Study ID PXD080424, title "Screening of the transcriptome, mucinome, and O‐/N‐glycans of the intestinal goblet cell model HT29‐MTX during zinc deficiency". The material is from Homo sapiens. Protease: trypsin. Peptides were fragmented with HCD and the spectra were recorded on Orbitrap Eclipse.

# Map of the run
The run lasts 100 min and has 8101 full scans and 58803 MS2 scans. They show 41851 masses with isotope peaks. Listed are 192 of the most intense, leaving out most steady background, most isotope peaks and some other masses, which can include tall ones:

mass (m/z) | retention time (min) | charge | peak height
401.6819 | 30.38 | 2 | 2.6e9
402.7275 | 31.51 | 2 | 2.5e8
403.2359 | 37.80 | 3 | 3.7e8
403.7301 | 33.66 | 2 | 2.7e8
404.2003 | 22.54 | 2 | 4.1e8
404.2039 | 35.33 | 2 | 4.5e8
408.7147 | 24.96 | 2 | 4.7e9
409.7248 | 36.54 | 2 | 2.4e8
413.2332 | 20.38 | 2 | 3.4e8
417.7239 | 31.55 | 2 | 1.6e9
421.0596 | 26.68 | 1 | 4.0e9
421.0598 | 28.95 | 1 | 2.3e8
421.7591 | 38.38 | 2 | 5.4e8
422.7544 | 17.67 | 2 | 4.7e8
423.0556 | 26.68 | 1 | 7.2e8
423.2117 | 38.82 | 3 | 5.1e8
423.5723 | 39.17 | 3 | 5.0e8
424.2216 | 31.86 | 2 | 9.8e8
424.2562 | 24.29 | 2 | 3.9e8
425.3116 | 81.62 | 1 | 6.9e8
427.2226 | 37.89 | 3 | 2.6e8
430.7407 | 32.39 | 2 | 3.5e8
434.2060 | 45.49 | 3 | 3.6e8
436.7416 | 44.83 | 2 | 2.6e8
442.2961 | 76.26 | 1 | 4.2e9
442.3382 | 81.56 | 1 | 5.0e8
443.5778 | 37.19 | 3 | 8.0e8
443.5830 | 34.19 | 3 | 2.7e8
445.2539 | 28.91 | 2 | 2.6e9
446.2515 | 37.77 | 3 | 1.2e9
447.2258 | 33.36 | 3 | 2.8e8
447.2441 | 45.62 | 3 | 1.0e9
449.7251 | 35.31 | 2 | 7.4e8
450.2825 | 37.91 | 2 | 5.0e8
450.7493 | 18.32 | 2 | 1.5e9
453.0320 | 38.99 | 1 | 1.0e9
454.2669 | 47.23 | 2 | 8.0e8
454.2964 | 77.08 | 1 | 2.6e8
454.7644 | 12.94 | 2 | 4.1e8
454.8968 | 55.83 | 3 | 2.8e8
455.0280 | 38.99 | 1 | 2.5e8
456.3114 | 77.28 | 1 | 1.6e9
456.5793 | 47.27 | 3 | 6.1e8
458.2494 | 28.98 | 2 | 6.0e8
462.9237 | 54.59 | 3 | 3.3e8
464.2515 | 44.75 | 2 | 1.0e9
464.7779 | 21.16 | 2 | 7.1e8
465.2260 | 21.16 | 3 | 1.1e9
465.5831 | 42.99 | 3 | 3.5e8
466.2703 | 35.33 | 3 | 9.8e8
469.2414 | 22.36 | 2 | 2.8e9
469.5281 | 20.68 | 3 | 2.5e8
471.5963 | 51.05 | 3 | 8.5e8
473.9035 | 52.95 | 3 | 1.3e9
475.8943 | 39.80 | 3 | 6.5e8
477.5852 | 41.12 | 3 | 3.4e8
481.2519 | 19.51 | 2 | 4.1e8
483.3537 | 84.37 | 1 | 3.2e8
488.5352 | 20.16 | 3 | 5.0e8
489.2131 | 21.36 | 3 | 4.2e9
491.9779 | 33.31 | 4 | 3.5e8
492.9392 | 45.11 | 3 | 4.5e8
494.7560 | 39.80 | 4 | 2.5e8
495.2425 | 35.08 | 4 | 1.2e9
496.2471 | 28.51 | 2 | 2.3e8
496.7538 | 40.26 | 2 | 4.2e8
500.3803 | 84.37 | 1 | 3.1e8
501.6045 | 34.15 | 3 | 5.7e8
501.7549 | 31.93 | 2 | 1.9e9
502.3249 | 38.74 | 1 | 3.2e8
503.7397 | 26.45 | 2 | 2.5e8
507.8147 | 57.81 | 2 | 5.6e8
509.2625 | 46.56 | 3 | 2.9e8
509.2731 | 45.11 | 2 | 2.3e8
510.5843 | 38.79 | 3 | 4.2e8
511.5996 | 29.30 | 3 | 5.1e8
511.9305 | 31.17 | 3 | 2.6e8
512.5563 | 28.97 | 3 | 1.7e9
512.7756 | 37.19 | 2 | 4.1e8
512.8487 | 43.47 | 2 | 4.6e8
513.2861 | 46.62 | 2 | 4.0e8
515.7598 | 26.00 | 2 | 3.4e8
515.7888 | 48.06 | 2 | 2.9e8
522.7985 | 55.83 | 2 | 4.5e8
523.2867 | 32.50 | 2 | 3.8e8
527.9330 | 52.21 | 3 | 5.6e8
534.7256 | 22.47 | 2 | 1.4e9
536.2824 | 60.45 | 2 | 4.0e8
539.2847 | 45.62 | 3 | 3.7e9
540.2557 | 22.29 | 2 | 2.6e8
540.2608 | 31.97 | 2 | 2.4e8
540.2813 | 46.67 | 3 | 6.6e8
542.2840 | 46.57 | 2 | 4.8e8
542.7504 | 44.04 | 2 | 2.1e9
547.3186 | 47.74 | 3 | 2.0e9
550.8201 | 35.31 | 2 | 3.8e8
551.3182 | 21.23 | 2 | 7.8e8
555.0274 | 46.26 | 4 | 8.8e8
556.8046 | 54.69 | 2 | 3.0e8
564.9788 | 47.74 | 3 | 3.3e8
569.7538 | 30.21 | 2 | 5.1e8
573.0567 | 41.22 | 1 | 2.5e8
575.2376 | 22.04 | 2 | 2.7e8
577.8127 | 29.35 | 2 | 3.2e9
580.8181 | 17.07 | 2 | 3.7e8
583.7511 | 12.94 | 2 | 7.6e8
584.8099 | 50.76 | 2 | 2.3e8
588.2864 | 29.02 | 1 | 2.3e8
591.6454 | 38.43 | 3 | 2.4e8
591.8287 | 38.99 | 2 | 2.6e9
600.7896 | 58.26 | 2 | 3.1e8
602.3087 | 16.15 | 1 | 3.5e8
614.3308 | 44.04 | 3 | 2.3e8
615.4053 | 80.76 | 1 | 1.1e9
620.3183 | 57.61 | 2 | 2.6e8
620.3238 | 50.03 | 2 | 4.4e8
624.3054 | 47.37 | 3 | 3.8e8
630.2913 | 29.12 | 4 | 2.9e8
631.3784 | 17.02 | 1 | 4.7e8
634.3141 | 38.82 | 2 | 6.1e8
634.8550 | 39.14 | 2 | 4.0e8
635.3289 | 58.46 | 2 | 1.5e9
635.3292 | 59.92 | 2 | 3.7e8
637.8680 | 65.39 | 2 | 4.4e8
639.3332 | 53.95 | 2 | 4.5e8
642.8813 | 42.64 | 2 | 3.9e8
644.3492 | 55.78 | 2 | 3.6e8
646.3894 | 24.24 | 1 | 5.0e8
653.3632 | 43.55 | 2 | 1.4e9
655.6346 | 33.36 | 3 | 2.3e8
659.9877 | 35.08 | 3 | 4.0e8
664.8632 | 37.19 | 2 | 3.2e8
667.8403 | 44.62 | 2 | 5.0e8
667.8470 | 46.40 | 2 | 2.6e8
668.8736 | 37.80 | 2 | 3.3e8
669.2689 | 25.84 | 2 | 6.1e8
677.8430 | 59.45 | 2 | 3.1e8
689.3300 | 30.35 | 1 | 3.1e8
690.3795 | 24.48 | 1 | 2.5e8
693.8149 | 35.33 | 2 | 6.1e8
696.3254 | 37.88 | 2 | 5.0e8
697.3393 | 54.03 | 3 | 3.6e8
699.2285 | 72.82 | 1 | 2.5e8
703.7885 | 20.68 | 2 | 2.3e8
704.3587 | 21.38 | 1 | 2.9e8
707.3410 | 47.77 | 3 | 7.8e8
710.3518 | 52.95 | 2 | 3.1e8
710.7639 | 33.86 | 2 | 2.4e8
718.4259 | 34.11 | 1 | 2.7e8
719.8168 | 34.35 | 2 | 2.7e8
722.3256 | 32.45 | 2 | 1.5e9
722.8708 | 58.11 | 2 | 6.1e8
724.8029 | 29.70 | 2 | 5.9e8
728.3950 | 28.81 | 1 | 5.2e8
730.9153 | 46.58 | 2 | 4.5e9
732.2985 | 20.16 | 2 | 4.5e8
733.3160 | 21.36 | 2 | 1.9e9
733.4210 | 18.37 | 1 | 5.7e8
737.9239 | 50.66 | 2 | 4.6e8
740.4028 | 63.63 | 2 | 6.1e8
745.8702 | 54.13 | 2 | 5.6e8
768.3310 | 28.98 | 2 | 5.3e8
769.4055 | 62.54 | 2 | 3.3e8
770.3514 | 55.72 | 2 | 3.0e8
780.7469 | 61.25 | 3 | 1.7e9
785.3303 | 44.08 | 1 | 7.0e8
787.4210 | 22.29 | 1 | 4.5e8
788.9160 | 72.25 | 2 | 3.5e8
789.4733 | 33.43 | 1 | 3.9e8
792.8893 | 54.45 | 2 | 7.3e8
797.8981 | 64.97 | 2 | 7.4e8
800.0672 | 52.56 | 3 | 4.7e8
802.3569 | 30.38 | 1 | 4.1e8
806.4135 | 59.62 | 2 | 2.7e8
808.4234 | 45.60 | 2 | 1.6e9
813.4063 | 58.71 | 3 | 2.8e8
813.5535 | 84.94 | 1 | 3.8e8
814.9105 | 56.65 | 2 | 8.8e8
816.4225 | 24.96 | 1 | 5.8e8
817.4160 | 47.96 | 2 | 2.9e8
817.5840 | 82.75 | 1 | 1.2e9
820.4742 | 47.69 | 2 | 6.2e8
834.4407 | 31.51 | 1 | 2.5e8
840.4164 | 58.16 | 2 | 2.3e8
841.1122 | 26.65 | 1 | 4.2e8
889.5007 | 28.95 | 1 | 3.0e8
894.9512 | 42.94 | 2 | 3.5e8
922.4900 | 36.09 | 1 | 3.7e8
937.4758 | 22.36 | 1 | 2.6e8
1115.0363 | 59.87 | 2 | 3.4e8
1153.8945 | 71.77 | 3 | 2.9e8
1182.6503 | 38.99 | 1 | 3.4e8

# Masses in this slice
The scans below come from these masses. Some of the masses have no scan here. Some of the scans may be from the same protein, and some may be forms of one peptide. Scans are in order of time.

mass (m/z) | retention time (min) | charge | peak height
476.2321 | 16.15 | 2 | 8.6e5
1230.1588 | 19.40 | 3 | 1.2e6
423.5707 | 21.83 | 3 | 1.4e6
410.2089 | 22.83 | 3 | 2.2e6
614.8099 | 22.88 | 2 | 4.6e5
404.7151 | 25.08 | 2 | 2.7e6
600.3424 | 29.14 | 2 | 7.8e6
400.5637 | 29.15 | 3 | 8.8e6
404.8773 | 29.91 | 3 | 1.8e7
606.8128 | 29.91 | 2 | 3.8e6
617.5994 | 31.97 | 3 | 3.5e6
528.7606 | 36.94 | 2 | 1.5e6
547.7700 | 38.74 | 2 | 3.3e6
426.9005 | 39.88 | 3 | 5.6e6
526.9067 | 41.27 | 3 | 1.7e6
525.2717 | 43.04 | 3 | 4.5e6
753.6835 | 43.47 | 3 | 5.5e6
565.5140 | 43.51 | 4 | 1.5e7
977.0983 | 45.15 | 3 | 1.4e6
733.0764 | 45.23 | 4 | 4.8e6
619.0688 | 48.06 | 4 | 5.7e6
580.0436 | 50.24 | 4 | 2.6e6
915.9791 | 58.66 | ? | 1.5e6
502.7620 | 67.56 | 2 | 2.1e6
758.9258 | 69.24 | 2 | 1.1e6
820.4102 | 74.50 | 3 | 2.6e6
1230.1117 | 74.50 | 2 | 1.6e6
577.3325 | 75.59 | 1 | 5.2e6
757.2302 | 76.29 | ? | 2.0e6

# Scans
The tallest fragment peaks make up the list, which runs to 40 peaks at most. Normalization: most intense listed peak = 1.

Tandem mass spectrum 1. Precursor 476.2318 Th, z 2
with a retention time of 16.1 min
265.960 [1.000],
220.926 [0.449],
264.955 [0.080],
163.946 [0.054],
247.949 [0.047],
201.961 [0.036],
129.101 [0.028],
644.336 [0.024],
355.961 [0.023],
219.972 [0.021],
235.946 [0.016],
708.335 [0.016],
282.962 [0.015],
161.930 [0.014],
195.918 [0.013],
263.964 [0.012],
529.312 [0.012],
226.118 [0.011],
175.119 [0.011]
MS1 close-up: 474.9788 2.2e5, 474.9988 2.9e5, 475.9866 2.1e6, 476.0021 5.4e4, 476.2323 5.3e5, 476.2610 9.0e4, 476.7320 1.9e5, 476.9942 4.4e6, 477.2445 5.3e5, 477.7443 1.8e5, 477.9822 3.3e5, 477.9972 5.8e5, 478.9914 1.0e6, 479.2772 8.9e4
Top candidate: KDDPSSFR
Estimated confidence: 60%
Could also be: none found
From: Protein transport protein Sec23A (SEC23A, Q15436), if the peptide is right
Assignments: 175.119 -> y_1; 226.118 -> b_2-H2O; 708.335 -> y_6

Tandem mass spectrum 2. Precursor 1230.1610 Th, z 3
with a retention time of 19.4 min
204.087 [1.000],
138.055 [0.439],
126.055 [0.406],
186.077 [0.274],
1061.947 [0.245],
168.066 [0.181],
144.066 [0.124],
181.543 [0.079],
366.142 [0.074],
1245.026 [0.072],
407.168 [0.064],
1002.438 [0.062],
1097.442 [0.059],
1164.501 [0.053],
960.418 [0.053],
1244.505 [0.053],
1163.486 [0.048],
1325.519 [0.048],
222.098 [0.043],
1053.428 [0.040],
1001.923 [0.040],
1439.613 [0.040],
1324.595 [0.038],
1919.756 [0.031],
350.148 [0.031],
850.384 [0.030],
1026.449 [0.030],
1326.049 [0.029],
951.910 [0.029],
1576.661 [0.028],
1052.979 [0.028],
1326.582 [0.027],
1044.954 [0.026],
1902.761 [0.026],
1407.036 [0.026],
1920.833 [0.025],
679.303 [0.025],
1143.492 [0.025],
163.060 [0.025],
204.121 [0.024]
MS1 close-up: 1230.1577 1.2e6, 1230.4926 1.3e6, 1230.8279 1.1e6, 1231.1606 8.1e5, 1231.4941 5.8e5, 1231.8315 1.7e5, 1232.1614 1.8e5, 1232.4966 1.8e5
Top candidate: GNATHDNIC[Carbamidomethyl]SGNSESTQK carrying about 1769 Da of N-glycan of unsettled composition
Estimated confidence: 90%
Could also be: none found
From: Tumor necrosis factor receptor superfamily member 11B (TNFRSF11B, O00300)
Assignments: 138.055 -> HexNAc fragment; 144.066 -> HexNAc fragment; 168.066 -> HexNAc-2H2O; 186.077 -> HexNAc-H2O; 204.087 -> HexNAc; 366.142 -> HexHexNAc; 850.384 -> y_8; 960.418 -> Y0²⁺; 1061.947 -> Y1²⁺; 1097.442 -> y_10; 1163.486 -> Y2²⁺; 1244.505 -> Y3²⁺; 1324.595 -> y_12; 1325.519 -> Y4²⁺; 1439.613 -> y_13; 1576.661 -> y_14

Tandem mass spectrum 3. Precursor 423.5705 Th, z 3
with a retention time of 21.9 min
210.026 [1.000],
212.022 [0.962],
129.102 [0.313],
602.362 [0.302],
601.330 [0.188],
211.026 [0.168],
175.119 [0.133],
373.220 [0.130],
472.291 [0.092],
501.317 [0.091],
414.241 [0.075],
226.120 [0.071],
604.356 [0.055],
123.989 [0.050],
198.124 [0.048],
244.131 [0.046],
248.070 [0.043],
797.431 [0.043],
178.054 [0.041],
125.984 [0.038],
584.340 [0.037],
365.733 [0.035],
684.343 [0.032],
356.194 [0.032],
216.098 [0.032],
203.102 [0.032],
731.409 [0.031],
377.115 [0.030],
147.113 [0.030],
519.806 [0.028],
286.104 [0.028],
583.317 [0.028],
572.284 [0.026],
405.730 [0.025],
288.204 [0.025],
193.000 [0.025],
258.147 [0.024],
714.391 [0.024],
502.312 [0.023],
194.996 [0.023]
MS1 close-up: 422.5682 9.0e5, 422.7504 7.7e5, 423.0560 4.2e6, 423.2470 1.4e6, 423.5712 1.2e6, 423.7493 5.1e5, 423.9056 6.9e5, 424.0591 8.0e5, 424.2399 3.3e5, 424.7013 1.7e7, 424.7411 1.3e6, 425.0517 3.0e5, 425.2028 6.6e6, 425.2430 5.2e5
Top candidate: TELKLEDKHR
Estimated confidence: 90%
Could also be: none found
From: Mucin-2 (MUC2, Q02817)
Assignments: 175.119 -> y_1; 203.102 -> a_2; 519.806 -> y_8²⁺; 684.343 -> y_5; 714.391 -> b_6; 797.431 -> y_6

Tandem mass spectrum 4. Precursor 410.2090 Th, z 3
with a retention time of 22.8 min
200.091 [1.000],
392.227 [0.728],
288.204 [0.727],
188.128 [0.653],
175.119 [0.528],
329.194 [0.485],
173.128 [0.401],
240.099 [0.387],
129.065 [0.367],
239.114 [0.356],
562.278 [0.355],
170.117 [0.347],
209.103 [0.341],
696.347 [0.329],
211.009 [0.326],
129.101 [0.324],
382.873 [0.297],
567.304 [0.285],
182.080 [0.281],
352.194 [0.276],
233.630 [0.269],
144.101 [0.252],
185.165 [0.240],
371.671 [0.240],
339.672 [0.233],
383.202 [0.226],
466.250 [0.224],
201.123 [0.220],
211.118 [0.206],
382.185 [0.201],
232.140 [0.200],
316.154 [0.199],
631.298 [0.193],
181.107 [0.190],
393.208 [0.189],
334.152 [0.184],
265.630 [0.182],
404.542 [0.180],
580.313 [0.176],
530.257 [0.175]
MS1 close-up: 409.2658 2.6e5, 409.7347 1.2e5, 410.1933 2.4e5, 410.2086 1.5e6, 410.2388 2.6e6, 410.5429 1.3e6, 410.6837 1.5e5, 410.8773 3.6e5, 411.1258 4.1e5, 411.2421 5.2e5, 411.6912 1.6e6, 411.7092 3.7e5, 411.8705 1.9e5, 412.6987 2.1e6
Top candidate: QQLVETHM[Oxidation]AR
Estimated confidence: 90%
Could also be: none found
From: Amyloid-beta precursor protein (APP, P05067)
Assignments: 175.119 -> y_1; 233.630 -> y_4-CH4SO²⁺; 239.114 -> b_2-H2O; 240.099 -> b_2-NH3; 265.630 -> y_4²⁺; 316.154 -> y_5²⁺; 329.194 -> y_3-CH4SO; 352.194 -> b_3-H2O; 371.671 -> y_6-H2O²⁺; 530.257 -> y_4; 567.304 -> y_5-CH4SO; 580.313 -> b_5-H2O; 631.298 -> y_5; 696.347 -> y_6-CH4SO

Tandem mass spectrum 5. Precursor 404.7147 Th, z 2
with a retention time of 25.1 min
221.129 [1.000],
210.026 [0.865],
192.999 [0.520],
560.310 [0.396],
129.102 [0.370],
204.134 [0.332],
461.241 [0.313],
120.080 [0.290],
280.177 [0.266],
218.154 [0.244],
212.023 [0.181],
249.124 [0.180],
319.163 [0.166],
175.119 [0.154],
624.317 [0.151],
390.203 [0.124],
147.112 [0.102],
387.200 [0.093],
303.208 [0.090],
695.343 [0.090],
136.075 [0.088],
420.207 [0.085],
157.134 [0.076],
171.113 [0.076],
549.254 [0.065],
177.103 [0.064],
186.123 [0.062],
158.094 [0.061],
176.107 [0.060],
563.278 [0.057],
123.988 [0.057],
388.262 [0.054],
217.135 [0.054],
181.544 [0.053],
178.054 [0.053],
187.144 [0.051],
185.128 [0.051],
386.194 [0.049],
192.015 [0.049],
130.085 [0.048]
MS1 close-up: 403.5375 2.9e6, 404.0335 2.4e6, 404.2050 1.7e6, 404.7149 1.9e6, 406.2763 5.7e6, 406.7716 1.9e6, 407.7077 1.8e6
Top candidate: TFVAADGK
Estimated confidence: 99%
Could also be: none found
From: Glia-derived nexin (SERPINE2, P07093)
Assignments: 120.080 -> imm. F; 129.102 -> y_1-H2O; 130.085 -> y_1-NH3; 147.112 -> y_1; 171.113 -> VA internal; 186.123 -> y_2-H2O; 204.134 -> y_2; 221.129 -> a_2; 249.124 -> b_2; 319.163 -> y_3; 390.203 -> y_4; 461.241 -> y_5; 560.310 -> y_6

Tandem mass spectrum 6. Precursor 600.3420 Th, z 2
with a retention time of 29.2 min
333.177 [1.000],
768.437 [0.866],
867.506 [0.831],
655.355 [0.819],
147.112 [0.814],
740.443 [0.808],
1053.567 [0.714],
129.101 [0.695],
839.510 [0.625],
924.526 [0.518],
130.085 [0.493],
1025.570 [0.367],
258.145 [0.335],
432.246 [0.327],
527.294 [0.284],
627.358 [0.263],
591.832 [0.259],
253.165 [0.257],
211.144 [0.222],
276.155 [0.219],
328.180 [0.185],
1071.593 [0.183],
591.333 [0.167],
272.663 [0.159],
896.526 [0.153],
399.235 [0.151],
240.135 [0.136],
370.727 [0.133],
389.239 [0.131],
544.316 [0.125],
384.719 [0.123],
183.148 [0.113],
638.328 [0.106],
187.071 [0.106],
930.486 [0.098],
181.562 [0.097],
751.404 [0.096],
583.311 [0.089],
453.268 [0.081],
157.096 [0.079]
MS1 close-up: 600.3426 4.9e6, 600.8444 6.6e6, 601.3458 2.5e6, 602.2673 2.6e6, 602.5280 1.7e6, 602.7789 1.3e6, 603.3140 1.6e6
Top candidate: LREQQLVGEK
Estimated confidence: 99%
Could also be: none found
From: Dystroglycan 1 (DAG1, Q14118)
Assignments: 129.101 -> y_1-H2O; 130.085 -> y_1-NH3; 147.112 -> y_1; 157.096 -> VG internal; 187.071 -> GE internal; 253.165 -> b_2-NH3; 258.145 -> y_2-H2O; 276.155 -> y_2; 328.180 -> b_5²⁺; 333.177 -> y_3; 384.719 -> b_6²⁺; 399.235 -> b_3; 432.246 -> y_4; 527.294 -> b_4; 591.333 -> precursor-H2O²⁺; 591.832 -> precursor-NH3²⁺; 627.358 -> a_5; 638.328 -> b_5-NH3; 655.355 -> b_5; 740.443 -> a_6; 751.404 -> b_6-NH3; 768.437 -> b_6; 839.510 -> a_7; 867.506 -> b_7; 896.526 -> a_8; 924.526 -> b_8; 930.486 -> y_8; 1025.570 -> a_9; 1053.567 -> b_9

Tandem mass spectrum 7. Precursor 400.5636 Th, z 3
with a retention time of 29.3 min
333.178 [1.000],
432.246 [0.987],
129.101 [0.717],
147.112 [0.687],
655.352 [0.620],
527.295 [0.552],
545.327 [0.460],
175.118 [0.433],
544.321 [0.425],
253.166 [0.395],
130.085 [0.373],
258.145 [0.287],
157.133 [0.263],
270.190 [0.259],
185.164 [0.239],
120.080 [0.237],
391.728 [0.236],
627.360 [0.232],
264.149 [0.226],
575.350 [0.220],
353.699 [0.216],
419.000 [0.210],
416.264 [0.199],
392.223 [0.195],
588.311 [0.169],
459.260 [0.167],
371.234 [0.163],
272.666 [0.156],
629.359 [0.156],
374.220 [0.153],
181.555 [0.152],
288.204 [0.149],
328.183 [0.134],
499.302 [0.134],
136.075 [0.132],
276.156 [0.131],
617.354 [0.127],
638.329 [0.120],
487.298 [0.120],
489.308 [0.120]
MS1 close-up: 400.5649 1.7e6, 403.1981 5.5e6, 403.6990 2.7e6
Same neutral mass as scan 6, in a different charge state and at about the same time. Recurring here: scan 6's b_4, b_5, b_5²⁺, y_1, y_2, y_3 and y_4.
Top candidate: LREQQLVGEK
Estimated confidence: 99%
Could also be: none found
From: Dystroglycan 1 (DAG1, Q14118)
Assignments: 129.101 -> y_1-H2O; 130.085 -> y_1-NH3; 147.112 -> y_1; 253.166 -> b_2-NH3; 258.145 -> y_2-H2O; 264.149 -> b_4²⁺; 270.190 -> b_2; 276.156 -> y_2; 328.183 -> b_5²⁺; 333.178 -> y_3; 371.234 -> a_3; 392.223 -> y_7-H2O²⁺; 432.246 -> y_4; 499.302 -> a_4; 527.295 -> b_4; 545.327 -> y_5; 627.360 -> a_5; 638.329 -> b_5-NH3; 655.352 -> b_5

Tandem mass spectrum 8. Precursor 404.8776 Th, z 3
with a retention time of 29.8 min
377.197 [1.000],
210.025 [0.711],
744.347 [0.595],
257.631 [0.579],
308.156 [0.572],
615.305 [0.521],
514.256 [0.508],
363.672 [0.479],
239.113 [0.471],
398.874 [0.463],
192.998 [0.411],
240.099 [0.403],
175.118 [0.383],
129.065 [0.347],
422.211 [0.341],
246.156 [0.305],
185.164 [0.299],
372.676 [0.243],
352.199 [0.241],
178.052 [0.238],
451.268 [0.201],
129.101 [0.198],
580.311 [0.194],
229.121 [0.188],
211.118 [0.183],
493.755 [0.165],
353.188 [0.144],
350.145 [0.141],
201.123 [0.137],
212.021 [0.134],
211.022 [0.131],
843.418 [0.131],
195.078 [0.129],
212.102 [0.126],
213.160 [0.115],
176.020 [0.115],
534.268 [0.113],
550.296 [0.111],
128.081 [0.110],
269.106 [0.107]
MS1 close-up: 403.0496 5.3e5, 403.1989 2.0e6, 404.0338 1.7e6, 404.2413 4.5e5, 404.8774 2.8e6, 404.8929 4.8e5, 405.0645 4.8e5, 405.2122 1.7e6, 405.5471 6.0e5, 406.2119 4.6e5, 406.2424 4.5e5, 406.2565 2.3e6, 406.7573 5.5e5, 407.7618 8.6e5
Relative to scan 4, the neutral mass is about 15.99 Da lighter. Recurring here: scan 4's y_1. Shifted by that mass, divided by the ion's charge: that scan's y_4 to 514.256, y_4²⁺ to 257.631, y_5 to 615.305, y_5²⁺ to 308.156.
Top candidate: QQLVETHMAR
Estimated confidence: 99%
Could also be: none found
From: Amyloid-beta precursor protein (APP, P05067)
Assignments: 175.118 -> y_1; 185.164 -> LV-CO internal; 213.160 -> LV internal; 239.113 -> b_2-H2O; 240.099 -> b_2-NH3; 246.156 -> y_2; 257.631 -> y_4²⁺; 269.106 -> HM internal; 308.156 -> y_5²⁺; 352.199 -> b_3-H2O; 363.672 -> y_6-H2O²⁺; 372.676 -> y_6²⁺; 377.197 -> y_3; 398.874 -> precursor-H2O³⁺; 422.211 -> y_7²⁺; 451.268 -> b_4-H2O; 514.256 -> y_4; 534.268 -> y_9-NH3²⁺; 580.311 -> b_5-H2O; 615.305 -> y_5; 744.347 -> y_6; 843.418 -> y_7

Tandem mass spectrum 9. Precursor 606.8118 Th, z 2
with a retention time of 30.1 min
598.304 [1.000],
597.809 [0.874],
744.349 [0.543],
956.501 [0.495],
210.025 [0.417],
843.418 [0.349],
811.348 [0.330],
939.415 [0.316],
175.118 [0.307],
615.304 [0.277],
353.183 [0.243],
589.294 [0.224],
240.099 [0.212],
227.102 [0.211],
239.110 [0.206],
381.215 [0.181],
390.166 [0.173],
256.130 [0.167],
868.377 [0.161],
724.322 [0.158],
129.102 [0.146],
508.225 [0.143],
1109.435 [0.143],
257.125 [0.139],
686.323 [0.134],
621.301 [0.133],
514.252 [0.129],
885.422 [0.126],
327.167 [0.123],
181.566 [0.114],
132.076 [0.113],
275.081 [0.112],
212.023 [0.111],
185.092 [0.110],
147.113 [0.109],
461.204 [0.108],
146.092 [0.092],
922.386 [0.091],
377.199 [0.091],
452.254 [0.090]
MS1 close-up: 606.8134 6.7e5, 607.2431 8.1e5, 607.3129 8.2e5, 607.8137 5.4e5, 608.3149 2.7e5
Same neutral mass as scan 8, in a different charge state and at about the same time. The peaks in common include scan 8's y_1, y_3, y_4, y_5, y_6 and y_7.
Top candidate: QQLVETHMAR
Estimated confidence: 99%
Could also be: none found
From: Amyloid-beta precursor protein (APP, P05067)
Assignments: 175.118 -> y_1; 239.110 -> b_2-H2O; 240.099 -> b_2-NH3; 257.125 -> b_2; 353.183 -> b_3-NH3; 377.199 -> y_3; 452.254 -> b_4-NH3; 514.252 -> y_4; 597.809 -> precursor-H2O²⁺; 598.304 -> precursor-NH3²⁺; 615.304 -> y_5; 744.349 -> y_6; 843.418 -> y_7; 956.501 -> y_8

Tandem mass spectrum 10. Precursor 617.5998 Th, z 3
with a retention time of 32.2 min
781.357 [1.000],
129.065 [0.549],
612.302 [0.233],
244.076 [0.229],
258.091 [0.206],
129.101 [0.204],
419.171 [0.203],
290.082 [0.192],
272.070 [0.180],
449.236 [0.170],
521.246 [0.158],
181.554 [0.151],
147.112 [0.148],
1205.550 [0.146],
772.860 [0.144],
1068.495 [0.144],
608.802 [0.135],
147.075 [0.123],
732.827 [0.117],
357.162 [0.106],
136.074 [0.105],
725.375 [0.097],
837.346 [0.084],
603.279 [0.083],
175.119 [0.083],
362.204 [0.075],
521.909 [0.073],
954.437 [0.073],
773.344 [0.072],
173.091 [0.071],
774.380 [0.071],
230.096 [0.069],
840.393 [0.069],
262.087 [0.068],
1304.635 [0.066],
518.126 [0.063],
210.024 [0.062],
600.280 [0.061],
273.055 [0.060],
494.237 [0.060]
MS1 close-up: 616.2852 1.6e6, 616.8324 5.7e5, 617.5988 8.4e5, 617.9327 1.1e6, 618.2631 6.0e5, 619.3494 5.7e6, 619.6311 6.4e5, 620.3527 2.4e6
Top candidate: EC[Carbamidomethyl]PC[Carbamidomethyl]VHNNDLYSSGAK
Estimated confidence: 99%
Could also be: none found
From: Mucin-2 (MUC2, Q02817)
Assignments: 129.065 -> GA internal; 129.101 -> y_1-H2O; 136.074 -> imm. Y; 147.112 -> y_1; 173.091 -> y_4-NH3²⁺; 230.096 -> C[Carbamidomethyl]P-CO internal; 258.091 -> C[Carbamidomethyl]P internal; 262.087 -> a_2; 272.070 -> b_2-H2O; 290.082 -> b_2; 362.204 -> y_4; 449.236 -> y_5; 603.279 -> y_11²⁺; 612.302 -> y_6; 725.375 -> y_7; 732.827 -> y_13²⁺; 781.357 -> y_14²⁺; 840.393 -> y_8; 954.437 -> y_9; 1068.495 -> y_10; 1205.550 -> y_11; 1304.635 -> y_12

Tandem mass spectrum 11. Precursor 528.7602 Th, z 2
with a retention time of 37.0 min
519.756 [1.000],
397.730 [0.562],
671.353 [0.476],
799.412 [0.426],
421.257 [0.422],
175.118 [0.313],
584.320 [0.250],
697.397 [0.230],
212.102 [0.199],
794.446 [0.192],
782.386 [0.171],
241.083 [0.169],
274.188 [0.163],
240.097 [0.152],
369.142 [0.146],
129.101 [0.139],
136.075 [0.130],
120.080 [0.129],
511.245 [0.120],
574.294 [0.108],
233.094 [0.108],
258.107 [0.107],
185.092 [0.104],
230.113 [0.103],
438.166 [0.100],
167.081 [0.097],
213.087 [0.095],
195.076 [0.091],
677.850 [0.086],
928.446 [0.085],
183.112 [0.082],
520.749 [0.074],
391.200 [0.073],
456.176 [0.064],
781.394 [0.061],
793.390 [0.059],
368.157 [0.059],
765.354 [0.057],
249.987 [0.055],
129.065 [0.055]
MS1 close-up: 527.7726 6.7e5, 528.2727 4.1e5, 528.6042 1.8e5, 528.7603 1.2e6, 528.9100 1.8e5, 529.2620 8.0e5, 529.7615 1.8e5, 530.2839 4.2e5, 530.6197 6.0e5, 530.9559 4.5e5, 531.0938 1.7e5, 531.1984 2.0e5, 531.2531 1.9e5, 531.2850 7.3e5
Top candidate: QEQSYFVR
Estimated confidence: 99%
Could also be: none found
From: Perilipin-3 (PLIN3, O60664)
Assignments: 120.080 -> imm. F; 136.075 -> imm. Y; 175.118 -> y_1; 230.113 -> a_2; 240.097 -> b_2-H2O; 241.083 -> b_2-NH3; 258.107 -> b_2; 274.188 -> y_2; 368.157 -> b_3-H2O; 369.142 -> b_3-NH3; 391.200 -> y_6-H2O²⁺; 421.257 -> y_3; 456.176 -> b_4-NH3; 519.756 -> precursor-H2O²⁺; 584.320 -> y_4; 671.353 -> y_5; 781.394 -> y_6-H2O; 782.386 -> y_6-NH3; 799.412 -> y_6; 928.446 -> y_7

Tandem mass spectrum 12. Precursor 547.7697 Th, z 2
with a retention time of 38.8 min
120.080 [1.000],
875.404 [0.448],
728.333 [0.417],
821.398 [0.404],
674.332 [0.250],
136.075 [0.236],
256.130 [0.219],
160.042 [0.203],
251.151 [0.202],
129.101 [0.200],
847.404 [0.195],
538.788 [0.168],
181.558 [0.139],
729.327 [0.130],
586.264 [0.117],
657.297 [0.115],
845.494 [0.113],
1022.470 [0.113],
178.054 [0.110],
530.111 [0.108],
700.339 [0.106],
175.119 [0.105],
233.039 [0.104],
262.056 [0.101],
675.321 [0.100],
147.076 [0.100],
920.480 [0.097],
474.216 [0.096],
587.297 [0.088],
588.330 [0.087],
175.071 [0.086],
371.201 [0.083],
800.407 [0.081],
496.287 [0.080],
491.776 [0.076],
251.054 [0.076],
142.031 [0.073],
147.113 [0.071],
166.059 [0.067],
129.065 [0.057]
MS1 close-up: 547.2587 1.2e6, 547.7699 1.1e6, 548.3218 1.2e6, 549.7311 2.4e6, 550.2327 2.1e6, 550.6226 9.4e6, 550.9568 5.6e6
Top candidate: SSVFSICHSK
Estimated confidence: 99%
Could also be: none found
From: Mucin-2 (MUC2, Q02817)
Assignments: 120.080 -> imm. F; 129.101 -> y_1-H2O; 147.076 -> a_2; 147.113 -> y_1; 175.071 -> b_2; 256.130 -> b_3-H2O; 371.201 -> y_3; 474.216 -> y_4; 587.297 -> y_5; 657.297 -> y_6-NH3; 674.332 -> y_6; 821.398 -> y_7; 920.480 -> y_8

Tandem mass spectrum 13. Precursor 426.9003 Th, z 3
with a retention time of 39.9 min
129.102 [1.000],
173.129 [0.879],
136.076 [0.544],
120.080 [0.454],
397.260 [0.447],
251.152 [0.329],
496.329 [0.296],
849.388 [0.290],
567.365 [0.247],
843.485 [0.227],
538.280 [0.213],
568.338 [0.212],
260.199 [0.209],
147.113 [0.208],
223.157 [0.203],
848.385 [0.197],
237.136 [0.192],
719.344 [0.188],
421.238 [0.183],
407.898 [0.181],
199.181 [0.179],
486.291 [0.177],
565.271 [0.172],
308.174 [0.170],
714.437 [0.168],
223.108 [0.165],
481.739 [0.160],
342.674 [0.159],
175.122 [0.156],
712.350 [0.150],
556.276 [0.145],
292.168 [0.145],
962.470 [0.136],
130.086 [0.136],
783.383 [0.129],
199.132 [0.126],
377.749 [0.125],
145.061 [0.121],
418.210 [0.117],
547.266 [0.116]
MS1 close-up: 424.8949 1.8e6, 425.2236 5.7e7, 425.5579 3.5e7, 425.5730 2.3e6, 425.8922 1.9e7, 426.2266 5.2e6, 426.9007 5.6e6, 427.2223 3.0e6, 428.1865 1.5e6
Top candidate: GSYKEFAVHLK
Estimated confidence: 99%
Could also be: none found
From: Mucin-2 (MUC2, Q02817)
Assignments: 120.080 -> imm. F; 129.102 -> y_1-H2O; 130.086 -> y_1-NH3; 136.076 -> imm. Y; 145.061 -> b_2; 147.113 -> y_1; 199.132 -> y_3²⁺; 260.199 -> y_2; 308.174 -> AVH internal; 397.260 -> y_3; 407.898 -> y_10³⁺; 418.210 -> b_4-H2O; 486.291 -> y_8²⁺; 496.329 -> y_4; 547.266 -> b_5-H2O; 565.271 -> b_5; 567.365 -> y_5; 712.350 -> b_6; 714.437 -> y_6; 783.383 -> b_7; 843.485 -> y_7

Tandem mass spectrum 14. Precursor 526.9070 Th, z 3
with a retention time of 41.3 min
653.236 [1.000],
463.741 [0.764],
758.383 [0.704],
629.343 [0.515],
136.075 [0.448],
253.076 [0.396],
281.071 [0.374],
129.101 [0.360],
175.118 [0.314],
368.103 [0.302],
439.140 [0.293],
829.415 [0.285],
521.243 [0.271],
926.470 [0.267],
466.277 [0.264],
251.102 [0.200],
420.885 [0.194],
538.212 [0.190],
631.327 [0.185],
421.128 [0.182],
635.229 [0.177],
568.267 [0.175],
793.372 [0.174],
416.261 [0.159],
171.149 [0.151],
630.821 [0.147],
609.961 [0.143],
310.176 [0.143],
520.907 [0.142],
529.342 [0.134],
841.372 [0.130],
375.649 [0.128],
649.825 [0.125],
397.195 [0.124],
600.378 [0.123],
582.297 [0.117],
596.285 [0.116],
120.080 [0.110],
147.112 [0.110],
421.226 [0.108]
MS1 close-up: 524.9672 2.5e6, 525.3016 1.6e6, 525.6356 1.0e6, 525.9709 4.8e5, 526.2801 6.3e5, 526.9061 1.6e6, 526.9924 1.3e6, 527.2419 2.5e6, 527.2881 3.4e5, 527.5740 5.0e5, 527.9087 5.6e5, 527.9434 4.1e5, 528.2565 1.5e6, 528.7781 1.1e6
Top candidate: C[Pyro-carbamidomethyl]HSAVDPAEYYKR
Estimated confidence: 75%
Could also be: none found
From: Mucin-2 (MUC2, Q02817), if the peptide is right
Assignments: 136.075 -> imm. Y; 175.118 -> y_1; 253.076 -> a_2; 281.071 -> b_2; 368.103 -> b_3; 375.649 -> b_7²⁺; 421.128 -> b_4-H2O; 439.140 -> b_4; 463.741 -> y_7²⁺; 466.277 -> y_3; 520.907 -> precursor-H2O³⁺; 538.212 -> b_5; 629.343 -> y_4; 635.229 -> b_6-H2O; 649.825 -> y_11²⁺; 653.236 -> b_6; 758.383 -> y_5; 829.415 -> y_6; 926.470 -> y_7

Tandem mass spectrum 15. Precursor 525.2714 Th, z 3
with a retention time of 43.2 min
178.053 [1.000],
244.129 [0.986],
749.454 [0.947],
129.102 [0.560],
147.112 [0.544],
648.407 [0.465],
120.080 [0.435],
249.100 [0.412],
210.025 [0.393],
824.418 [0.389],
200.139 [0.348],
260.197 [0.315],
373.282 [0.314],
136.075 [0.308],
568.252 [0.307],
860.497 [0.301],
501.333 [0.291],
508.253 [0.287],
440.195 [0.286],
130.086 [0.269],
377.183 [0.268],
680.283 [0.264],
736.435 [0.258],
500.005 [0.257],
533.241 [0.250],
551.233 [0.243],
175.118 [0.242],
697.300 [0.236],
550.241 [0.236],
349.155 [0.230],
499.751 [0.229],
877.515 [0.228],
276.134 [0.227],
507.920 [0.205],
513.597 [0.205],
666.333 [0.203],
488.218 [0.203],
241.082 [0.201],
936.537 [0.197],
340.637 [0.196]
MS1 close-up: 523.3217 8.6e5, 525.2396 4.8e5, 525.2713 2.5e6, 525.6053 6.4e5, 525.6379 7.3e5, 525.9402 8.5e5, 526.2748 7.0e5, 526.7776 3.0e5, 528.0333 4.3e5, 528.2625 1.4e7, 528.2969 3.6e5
Top candidate: QHSSQEQTFQLLK
Estimated confidence: 99%
Could also be: none found
From: Tumor necrosis factor receptor superfamily member 11B (TNFRSF11B, O00300)
Assignments: 120.080 -> imm. F; 129.102 -> y_1-H2O; 130.086 -> y_1-NH3; 147.112 -> y_1; 249.100 -> b_2-NH3; 260.197 -> y_2; 276.134 -> FQ internal; 340.637 -> b_6-NH3²⁺; 349.155 -> b_6²⁺; 373.282 -> y_3; 377.183 -> QTF internal; 440.195 -> b_4; 501.333 -> y_4; 550.241 -> b_5-H2O; 568.252 -> b_5; 648.407 -> y_5; 697.300 -> b_6; 749.454 -> y_6; 860.497 -> y_7-NH3; 877.515 -> y_7

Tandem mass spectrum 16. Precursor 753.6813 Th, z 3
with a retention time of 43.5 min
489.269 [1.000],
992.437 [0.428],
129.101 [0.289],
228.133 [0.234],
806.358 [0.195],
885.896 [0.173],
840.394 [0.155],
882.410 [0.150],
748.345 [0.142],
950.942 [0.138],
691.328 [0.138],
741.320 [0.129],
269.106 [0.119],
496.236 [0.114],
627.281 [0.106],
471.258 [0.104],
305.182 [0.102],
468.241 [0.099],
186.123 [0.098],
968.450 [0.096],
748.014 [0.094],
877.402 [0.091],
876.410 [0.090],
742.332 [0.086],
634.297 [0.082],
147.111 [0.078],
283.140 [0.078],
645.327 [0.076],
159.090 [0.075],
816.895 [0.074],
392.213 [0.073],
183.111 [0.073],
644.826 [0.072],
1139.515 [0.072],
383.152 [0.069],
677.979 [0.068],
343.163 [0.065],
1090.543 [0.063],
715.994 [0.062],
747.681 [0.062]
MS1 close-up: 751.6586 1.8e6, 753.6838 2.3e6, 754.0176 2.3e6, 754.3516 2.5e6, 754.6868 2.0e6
Top candidate: LNMHMNVQNGKWDSDPSGTK
Estimated confidence: 99%
Could also be: none found
From: Amyloid-beta precursor protein (APP, P05067)
Assignments: 147.111 -> y_1; 159.090 -> imm. W; 186.123 -> GK internal; 228.133 -> b_2; 269.106 -> MH internal; 305.182 -> y_3; 343.163 -> PSGT internal; 383.152 -> NMH internal; 392.213 -> y_4; 468.241 -> a_4; 471.258 -> y_5-H2O; 489.269 -> y_5; 496.236 -> b_4; 627.281 -> b_5; 634.297 -> b_11²⁺; 677.979 -> y_18³⁺; 691.328 -> y_7; 715.994 -> y_19³⁺; 741.320 -> b_6; 747.681 -> precursor-H2O³⁺; 748.014 -> precursor-NH3³⁺; 748.345 -> precursor-NH3³⁺ M+1; 806.358 -> y_8; 816.895 -> y_15²⁺; 840.394 -> b_7; 882.410 -> y_16²⁺; 885.896 -> b_15²⁺; 950.942 -> y_17²⁺; 968.450 -> b_8; 992.437 -> y_9; 1139.515 -> b_10

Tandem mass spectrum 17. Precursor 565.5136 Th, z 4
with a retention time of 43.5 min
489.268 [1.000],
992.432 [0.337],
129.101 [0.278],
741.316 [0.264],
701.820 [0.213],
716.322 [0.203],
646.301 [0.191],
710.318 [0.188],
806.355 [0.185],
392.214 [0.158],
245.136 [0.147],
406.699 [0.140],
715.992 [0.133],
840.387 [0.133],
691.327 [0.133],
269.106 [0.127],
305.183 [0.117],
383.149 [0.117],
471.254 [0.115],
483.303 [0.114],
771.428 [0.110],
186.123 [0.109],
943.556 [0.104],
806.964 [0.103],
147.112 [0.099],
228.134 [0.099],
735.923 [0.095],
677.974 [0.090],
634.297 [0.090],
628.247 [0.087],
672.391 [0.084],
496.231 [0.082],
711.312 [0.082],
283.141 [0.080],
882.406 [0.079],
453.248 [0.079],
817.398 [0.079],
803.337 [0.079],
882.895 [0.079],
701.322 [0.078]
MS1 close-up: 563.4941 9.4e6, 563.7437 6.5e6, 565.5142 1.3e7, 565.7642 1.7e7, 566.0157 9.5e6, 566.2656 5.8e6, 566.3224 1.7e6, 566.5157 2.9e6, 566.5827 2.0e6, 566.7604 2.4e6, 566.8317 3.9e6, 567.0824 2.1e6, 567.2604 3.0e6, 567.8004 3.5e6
Same neutral mass as scan 16, in a different charge state and at about the same time. Shared peaks include that scan's y_4, y_5, y_7, y_8, y_9, y_16²⁺, y_18³⁺ and y_19³⁺.
Top candidate: LNMHMNVQNGKWDSDPSGTK
Estimated confidence: 99%
Could also be: none found
From: Amyloid-beta precursor protein (APP, P05067)
Assignments: 129.101 -> y_1-H2O; 147.112 -> y_1; 186.123 -> GK internal; 228.134 -> b_2; 245.136 -> y_5²⁺; 269.106 -> MH internal; 305.183 -> y_3; 383.149 -> NMH internal; 392.214 -> y_4; 471.254 -> y_5-H2O; 489.268 -> y_5; 496.231 -> b_4; 646.301 -> y_12²⁺; 677.974 -> y_18³⁺; 691.327 -> y_7; 701.322 -> y_13-H2O²⁺; 701.820 -> y_13-NH3²⁺; 715.992 -> y_19³⁺; 716.322 -> y_19³⁺ M+1; 741.316 -> b_6; 806.355 -> y_8; 840.387 -> b_7; 882.406 -> y_16²⁺; 992.432 -> y_9

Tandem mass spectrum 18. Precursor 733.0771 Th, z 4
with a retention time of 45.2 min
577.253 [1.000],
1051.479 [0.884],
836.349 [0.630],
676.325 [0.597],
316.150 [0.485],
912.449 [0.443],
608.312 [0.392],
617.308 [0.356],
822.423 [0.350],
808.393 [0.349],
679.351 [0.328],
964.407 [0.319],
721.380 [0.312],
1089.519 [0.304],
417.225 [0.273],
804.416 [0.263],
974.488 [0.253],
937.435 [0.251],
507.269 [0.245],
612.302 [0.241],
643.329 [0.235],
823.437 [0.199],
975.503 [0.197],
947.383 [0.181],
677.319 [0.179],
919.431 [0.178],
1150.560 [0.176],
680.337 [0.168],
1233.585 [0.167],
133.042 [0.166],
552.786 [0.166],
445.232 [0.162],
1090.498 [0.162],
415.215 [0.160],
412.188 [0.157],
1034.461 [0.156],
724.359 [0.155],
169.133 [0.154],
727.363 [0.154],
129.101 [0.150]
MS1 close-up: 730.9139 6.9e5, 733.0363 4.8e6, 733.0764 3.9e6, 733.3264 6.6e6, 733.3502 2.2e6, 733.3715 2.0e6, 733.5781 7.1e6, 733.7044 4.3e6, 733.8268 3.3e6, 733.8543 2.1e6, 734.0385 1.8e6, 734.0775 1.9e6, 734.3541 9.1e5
Top candidate: LHGHLYTPGQEITNDC[Carbamidomethyl]EQC[Carbamidomethyl]VC[Carbamidomethyl]NAGR
Estimated confidence: 90%
Could also be: none found
From: Mucin-2 (MUC2, Q02817)
Assignments: 133.042 -> imm. C(cam); 417.225 -> y_4; 445.232 -> b_4; 552.786 -> b_10²⁺; 577.253 -> y_5; 617.308 -> b_11²⁺; 676.325 -> y_6; 721.380 -> b_6; 724.359 -> b_13²⁺; 804.416 -> b_7-H2O; 822.423 -> b_7; 836.349 -> y_7; 947.383 -> y_8-NH3; 964.407 -> y_8; 1233.585 -> b_11

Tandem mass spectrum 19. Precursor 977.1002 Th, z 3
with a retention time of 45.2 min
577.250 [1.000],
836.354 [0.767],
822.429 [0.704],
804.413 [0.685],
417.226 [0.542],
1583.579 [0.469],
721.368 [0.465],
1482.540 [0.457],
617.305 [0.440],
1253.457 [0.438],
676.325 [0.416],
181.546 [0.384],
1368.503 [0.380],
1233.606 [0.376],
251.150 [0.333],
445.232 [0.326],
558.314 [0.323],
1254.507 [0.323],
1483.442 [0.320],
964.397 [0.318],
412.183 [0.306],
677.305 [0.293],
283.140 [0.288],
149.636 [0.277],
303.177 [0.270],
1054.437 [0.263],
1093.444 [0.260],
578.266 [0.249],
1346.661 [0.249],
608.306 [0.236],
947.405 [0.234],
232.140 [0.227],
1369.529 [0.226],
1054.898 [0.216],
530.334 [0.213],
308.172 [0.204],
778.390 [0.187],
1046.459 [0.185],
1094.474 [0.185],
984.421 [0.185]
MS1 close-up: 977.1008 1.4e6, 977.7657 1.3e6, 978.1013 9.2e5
Same neutral mass as scan 18, at another charge and at about the same time. Shared peaks include scan 18's b_7, b_11, b_11²⁺, y_4, y_5, y_6, y_7 and y_8.
Top candidate: LHGHLYTPGQEITNDC[Carbamidomethyl]EQC[Carbamidomethyl]VC[Carbamidomethyl]NAGR
Estimated confidence: 99%
Could also be: none found
From: Mucin-2 (MUC2, Q02817)
Assignments: 232.140 -> y_2; 251.150 -> b_2; 283.140 -> PGQ internal; 303.177 -> y_3; 308.172 -> b_3; 412.183 -> PGQE internal; 417.226 -> y_4; 445.232 -> b_4; 558.314 -> b_5; 577.250 -> y_5; 608.306 -> b_11-H2O²⁺; 617.305 -> b_11²⁺; 676.325 -> y_6; 721.368 -> b_6; 804.413 -> b_7-H2O; 822.429 -> b_7; 836.354 -> y_7; 964.397 -> y_8; 1054.437 -> y_18²⁺; 1093.444 -> y_9; 1233.606 -> b_11; 1253.457 -> y_10; 1346.661 -> b_12; 1368.503 -> y_11; 1482.540 -> y_12; 1583.579 -> y_13

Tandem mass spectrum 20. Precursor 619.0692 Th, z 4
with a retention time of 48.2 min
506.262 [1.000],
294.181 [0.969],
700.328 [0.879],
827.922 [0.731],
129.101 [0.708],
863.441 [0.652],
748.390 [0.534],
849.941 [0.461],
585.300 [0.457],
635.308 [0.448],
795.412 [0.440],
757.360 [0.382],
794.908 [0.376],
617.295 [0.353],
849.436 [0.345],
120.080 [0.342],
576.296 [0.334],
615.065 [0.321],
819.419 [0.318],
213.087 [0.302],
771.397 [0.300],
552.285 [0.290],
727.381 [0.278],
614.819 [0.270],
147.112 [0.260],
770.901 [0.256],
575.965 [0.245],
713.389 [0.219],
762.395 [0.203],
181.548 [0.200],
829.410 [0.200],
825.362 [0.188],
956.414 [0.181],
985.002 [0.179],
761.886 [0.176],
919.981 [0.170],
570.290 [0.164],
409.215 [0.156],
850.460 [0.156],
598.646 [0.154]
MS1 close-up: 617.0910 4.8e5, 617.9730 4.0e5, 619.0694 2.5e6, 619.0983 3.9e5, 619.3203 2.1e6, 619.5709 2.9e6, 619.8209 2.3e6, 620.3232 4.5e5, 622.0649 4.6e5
Top candidate: RIAEDDGKPRPAFSNALEPDFK
Estimated confidence: 99%
Could also be: none found
From: Dystroglycan 1 (DAG1, Q14118)
Assignments: 120.080 -> imm. F; 129.101 -> y_1-H2O; 147.112 -> y_1; 213.087 -> PD internal; 294.181 -> y_2; 409.215 -> y_3; 506.262 -> y_4; 552.285 -> b_15³⁺; 575.965 -> b_16³⁺; 576.296 -> b_16³⁺ M+1; 585.300 -> b_5; 614.819 -> precursor-NH3⁴⁺; 615.065 -> precursor-NH3⁴⁺ M+1; 617.295 -> y_5-H2O; 635.308 -> y_5; 700.328 -> b_6; 727.381 -> b_13²⁺; 748.390 -> y_6; 757.360 -> b_7; 761.886 -> b_14-H2O²⁺; 762.395 -> b_14-NH3²⁺; 770.901 -> b_14²⁺; 771.397 -> b_14²⁺ M+1; 794.908 -> y_14²⁺; 795.412 -> y_14²⁺ M+1; 819.419 -> y_7; 827.922 -> b_15²⁺; 849.941 -> y_15-H2O²⁺; 850.460 -> y_15-NH3²⁺; 863.441 -> b_16²⁺; 919.981 -> b_17²⁺

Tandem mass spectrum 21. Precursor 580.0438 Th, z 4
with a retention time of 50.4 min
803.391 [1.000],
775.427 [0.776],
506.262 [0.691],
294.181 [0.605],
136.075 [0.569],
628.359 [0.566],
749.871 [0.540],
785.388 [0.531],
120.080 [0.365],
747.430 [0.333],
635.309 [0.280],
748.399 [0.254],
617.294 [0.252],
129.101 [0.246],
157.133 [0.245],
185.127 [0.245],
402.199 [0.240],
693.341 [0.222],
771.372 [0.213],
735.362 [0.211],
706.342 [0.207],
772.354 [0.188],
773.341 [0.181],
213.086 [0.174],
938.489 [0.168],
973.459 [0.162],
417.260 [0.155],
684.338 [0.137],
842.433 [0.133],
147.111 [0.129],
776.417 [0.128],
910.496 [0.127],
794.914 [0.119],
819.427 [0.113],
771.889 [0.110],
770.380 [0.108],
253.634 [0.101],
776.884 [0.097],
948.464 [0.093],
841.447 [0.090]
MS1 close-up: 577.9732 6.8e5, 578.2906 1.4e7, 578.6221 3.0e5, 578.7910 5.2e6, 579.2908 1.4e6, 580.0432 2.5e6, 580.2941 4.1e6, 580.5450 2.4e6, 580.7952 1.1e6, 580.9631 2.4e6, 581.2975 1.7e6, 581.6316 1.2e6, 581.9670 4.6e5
Compared with scan 20, the neutral mass is about 156.10 Da lighter. Shared peaks include that scan's y_1, y_2, y_4, y_5, y_6, y_7 and y_14²⁺. Shifted by that mass, divided by the ion's charge: that scan's b_15²⁺ to 749.871 (b_14²⁺ here), b_16²⁺ to 785.388 (b_15²⁺ here).
Top candidate: IAEDDGKPRPAFSNALEPDFK
Estimated confidence: 90%
Could also be: none found
From: Dystroglycan 1 (DAG1, Q14118)
Assignments: 120.080 -> imm. F; 129.101 -> y_1-H2O; 147.111 -> y_1; 157.133 -> a_2; 185.127 -> b_2; 213.086 -> PD internal; 253.634 -> y_4²⁺; 294.181 -> y_2; 506.262 -> y_4; 617.294 -> y_5-H2O; 635.309 -> y_5; 684.338 -> b_13-NH3²⁺; 735.362 -> y_20³⁺; 748.399 -> y_6; 749.871 -> b_14²⁺; 776.884 -> b_15-NH3²⁺; 785.388 -> b_15²⁺; 794.914 -> y_14²⁺; 819.427 -> y_7

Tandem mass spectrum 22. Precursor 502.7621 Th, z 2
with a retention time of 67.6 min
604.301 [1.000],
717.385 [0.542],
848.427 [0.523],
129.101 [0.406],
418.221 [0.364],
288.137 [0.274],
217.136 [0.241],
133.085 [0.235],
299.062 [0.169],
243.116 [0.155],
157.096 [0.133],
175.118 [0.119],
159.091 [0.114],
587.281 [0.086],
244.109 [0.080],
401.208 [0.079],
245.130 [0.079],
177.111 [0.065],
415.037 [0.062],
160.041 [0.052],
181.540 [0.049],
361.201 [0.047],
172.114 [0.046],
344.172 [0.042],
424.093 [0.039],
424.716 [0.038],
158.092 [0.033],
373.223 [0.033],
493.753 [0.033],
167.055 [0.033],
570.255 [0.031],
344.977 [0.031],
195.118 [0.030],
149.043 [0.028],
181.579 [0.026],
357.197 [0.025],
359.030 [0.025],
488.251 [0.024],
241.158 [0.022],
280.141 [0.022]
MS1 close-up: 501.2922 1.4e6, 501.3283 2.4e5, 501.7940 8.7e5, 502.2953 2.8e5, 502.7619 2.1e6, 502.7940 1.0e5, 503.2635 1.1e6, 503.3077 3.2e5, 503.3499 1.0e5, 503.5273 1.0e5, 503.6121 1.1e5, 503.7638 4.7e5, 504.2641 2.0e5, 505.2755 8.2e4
Top candidate: GVMLWGWR
Estimated confidence: 99%
Could also be: none found
From: Mucin-2 (MUC2, Q02817)
Assignments: 129.101 -> a_2; 157.096 -> b_2; 158.092 -> y_1-NH3; 159.091 -> imm. W; 175.118 -> y_1; 217.136 -> ML-CO internal; 244.109 -> WG internal; 245.130 -> ML internal; 288.137 -> b_3; 344.172 -> y_2-NH3; 361.201 -> y_2; 418.221 -> y_3; 424.716 -> y_6²⁺; 493.753 -> precursor-H2O²⁺; 604.301 -> y_4; 717.385 -> y_5; 848.427 -> y_6

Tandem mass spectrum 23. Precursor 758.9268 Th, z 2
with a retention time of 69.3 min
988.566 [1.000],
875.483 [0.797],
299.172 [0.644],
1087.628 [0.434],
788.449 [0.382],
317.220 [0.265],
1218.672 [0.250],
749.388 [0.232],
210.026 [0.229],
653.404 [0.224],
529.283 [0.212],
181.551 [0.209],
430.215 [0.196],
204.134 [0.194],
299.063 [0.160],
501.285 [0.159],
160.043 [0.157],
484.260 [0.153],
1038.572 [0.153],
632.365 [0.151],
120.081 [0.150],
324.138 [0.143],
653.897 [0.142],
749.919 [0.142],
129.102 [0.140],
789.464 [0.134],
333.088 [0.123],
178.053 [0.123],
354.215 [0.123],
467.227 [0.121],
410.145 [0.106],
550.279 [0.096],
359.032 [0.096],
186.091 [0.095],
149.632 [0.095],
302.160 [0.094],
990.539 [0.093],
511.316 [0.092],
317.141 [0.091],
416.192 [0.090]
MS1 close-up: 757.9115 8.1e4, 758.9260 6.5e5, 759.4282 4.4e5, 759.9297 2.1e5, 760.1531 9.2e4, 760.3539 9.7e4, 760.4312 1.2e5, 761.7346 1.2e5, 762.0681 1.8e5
Top candidate: LGQMVLSGVDTVLGK
Estimated confidence: 99%
Could also be: none found
From: Perilipin-3 (PLIN3, O60664)
Assignments: 129.102 -> y_1-H2O; 204.134 -> y_2; 299.172 -> b_3; 317.220 -> y_3; 430.215 -> b_4; 501.285 -> a_5; 529.283 -> b_5; 632.365 -> y_6; 749.919 -> precursor-H2O²⁺; 788.449 -> y_8; 875.483 -> y_9; 988.566 -> y_10; 1087.628 -> y_11; 1218.672 -> y_12

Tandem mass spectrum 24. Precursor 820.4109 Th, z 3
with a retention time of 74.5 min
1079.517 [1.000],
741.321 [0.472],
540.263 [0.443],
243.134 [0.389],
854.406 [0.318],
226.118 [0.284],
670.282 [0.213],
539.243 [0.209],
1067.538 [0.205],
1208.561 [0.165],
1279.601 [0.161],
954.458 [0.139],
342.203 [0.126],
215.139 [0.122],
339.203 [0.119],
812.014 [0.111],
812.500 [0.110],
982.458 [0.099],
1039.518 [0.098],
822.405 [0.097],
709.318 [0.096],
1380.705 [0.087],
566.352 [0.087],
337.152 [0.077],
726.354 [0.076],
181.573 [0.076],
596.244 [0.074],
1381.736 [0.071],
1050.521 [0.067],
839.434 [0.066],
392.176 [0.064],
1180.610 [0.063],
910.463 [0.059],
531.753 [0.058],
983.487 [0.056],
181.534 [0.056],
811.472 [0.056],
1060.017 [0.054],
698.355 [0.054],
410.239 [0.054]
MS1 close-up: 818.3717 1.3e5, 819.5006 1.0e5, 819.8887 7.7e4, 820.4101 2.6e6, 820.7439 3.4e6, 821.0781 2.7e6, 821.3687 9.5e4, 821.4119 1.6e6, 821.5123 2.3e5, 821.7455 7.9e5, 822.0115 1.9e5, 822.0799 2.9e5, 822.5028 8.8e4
Top candidate: LEVPTDGNAGLLAEPQIAMFC[Carbamidomethyl]GR
Estimated confidence: 99%
Could also be: none found
From: Amyloid-beta precursor protein (APP, P05067)
Assignments: 215.139 -> a_2; 226.118 -> PQ internal; 243.134 -> b_2; 339.203 -> PQI internal; 342.203 -> b_3; 392.176 -> y_3; 410.239 -> PQIA internal; 531.753 -> y_9-NH3²⁺; 539.243 -> y_4; 540.263 -> y_9²⁺; 670.282 -> y_5; 741.321 -> y_6; 854.406 -> y_7; 954.458 -> b_10; 982.458 -> y_8; 1050.521 -> b_11-NH3; 1067.538 -> b_11; 1079.517 -> y_9; 1208.561 -> y_10; 1279.601 -> y_11; 1380.705 -> b_14

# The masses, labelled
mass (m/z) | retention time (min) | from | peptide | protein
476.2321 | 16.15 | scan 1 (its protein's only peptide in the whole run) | KDDPSSFR (uncertain) | SEC23A, if the peptide is right (rests on one peptide)
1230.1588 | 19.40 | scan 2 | GNATHDNIC[Carbamidomethyl]SGNSESTQK, glycosylated (about 1769 Da of glycan, composition uncertain) | TNFRSF11B
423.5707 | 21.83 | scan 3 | TELKLEDKHR | MUC2
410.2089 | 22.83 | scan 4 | QQLVETHM[Oxidation]AR | APP
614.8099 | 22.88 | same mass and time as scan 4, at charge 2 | QQLVETHM[Oxidation]AR | APP
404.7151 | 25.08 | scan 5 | TFVAADGK | SERPINE2
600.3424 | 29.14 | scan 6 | LREQQLVGEK | DAG1
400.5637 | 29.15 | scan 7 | LREQQLVGEK | DAG1
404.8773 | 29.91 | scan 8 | QQLVETHMAR | APP
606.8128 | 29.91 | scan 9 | QQLVETHMAR | APP
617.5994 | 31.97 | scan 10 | EC[Carbamidomethyl]PC[Carbamidomethyl]VHNNDLYSSGAK | MUC2
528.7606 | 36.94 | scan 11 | QEQSYFVR | PLIN3
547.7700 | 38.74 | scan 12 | SSVFSICHSK | MUC2
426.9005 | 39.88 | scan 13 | GSYKEFAVHLK | MUC2
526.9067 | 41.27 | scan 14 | C[Pyro-carbamidomethyl]HSAVDPAEYYKR (uncertain) | MUC2, if the peptide is right
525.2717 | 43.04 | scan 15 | QHSSQEQTFQLLK | TNFRSF11B
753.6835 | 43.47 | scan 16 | LNMHMNVQNGKWDSDPSGTK | APP
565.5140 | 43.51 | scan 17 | LNMHMNVQNGKWDSDPSGTK | APP
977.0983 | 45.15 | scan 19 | LHGHLYTPGQEITNDC[Carbamidomethyl]EQC[Carbamidomethyl]VC[Carbamidomethyl]NAGR | MUC2
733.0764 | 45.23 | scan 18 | LHGHLYTPGQEITNDC[Carbamidomethyl]EQC[Carbamidomethyl]VC[Carbamidomethyl]NAGR | MUC2
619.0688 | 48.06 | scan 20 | RIAEDDGKPRPAFSNALEPDFK | DAG1
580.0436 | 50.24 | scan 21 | IAEDDGKPRPAFSNALEPDFK | DAG1
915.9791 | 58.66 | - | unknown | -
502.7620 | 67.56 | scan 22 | GVMLWGWR | MUC2
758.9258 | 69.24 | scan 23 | LGQMVLSGVDTVLGK | PLIN3
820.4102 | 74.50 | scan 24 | LEVPTDGNAGLLAEPQIAMFC[Carbamidomethyl]GR | APP
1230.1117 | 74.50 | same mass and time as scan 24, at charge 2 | LEVPTDGNAGLLAEPQIAMFC[Carbamidomethyl]GR | APP
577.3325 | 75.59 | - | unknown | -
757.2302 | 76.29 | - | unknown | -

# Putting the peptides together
- Scans 2 and 15: 2 peptides of Tumor necrosis factor receptor superfamily member 11B (TNFRSF11B, O00300). These scans cover residues 177-194 and 243-255 of its 401 residues.
- Scans 3, 10, 12, 13, 18, 19 and 22: 6 peptides of Mucin-2 (MUC2, Q02817). These scans cover residues 69-79, 355-379, 643-650, 819-834, 927-936 and 1056-1065 of its 5289 residues. Scan 14 may belong here too.
- Scans 4, 8, 9, 16, 17 and 24: 3 peptides of Amyloid-beta precursor protein (APP, P05067). These scans cover residues 18-60 and 451-460 of its 770 residues.
- Scans 6, 7, 20 and 21: 3 peptides of Dystroglycan 1 (DAG1, Q14118). These scans cover residues 540-549 and 680-701 of its 895 residues.
- Scans 11 and 23: 2 peptides of Perilipin-3 (PLIN3, O60664). These scans cover residues 181-195 and 231-238 of its 434 residues.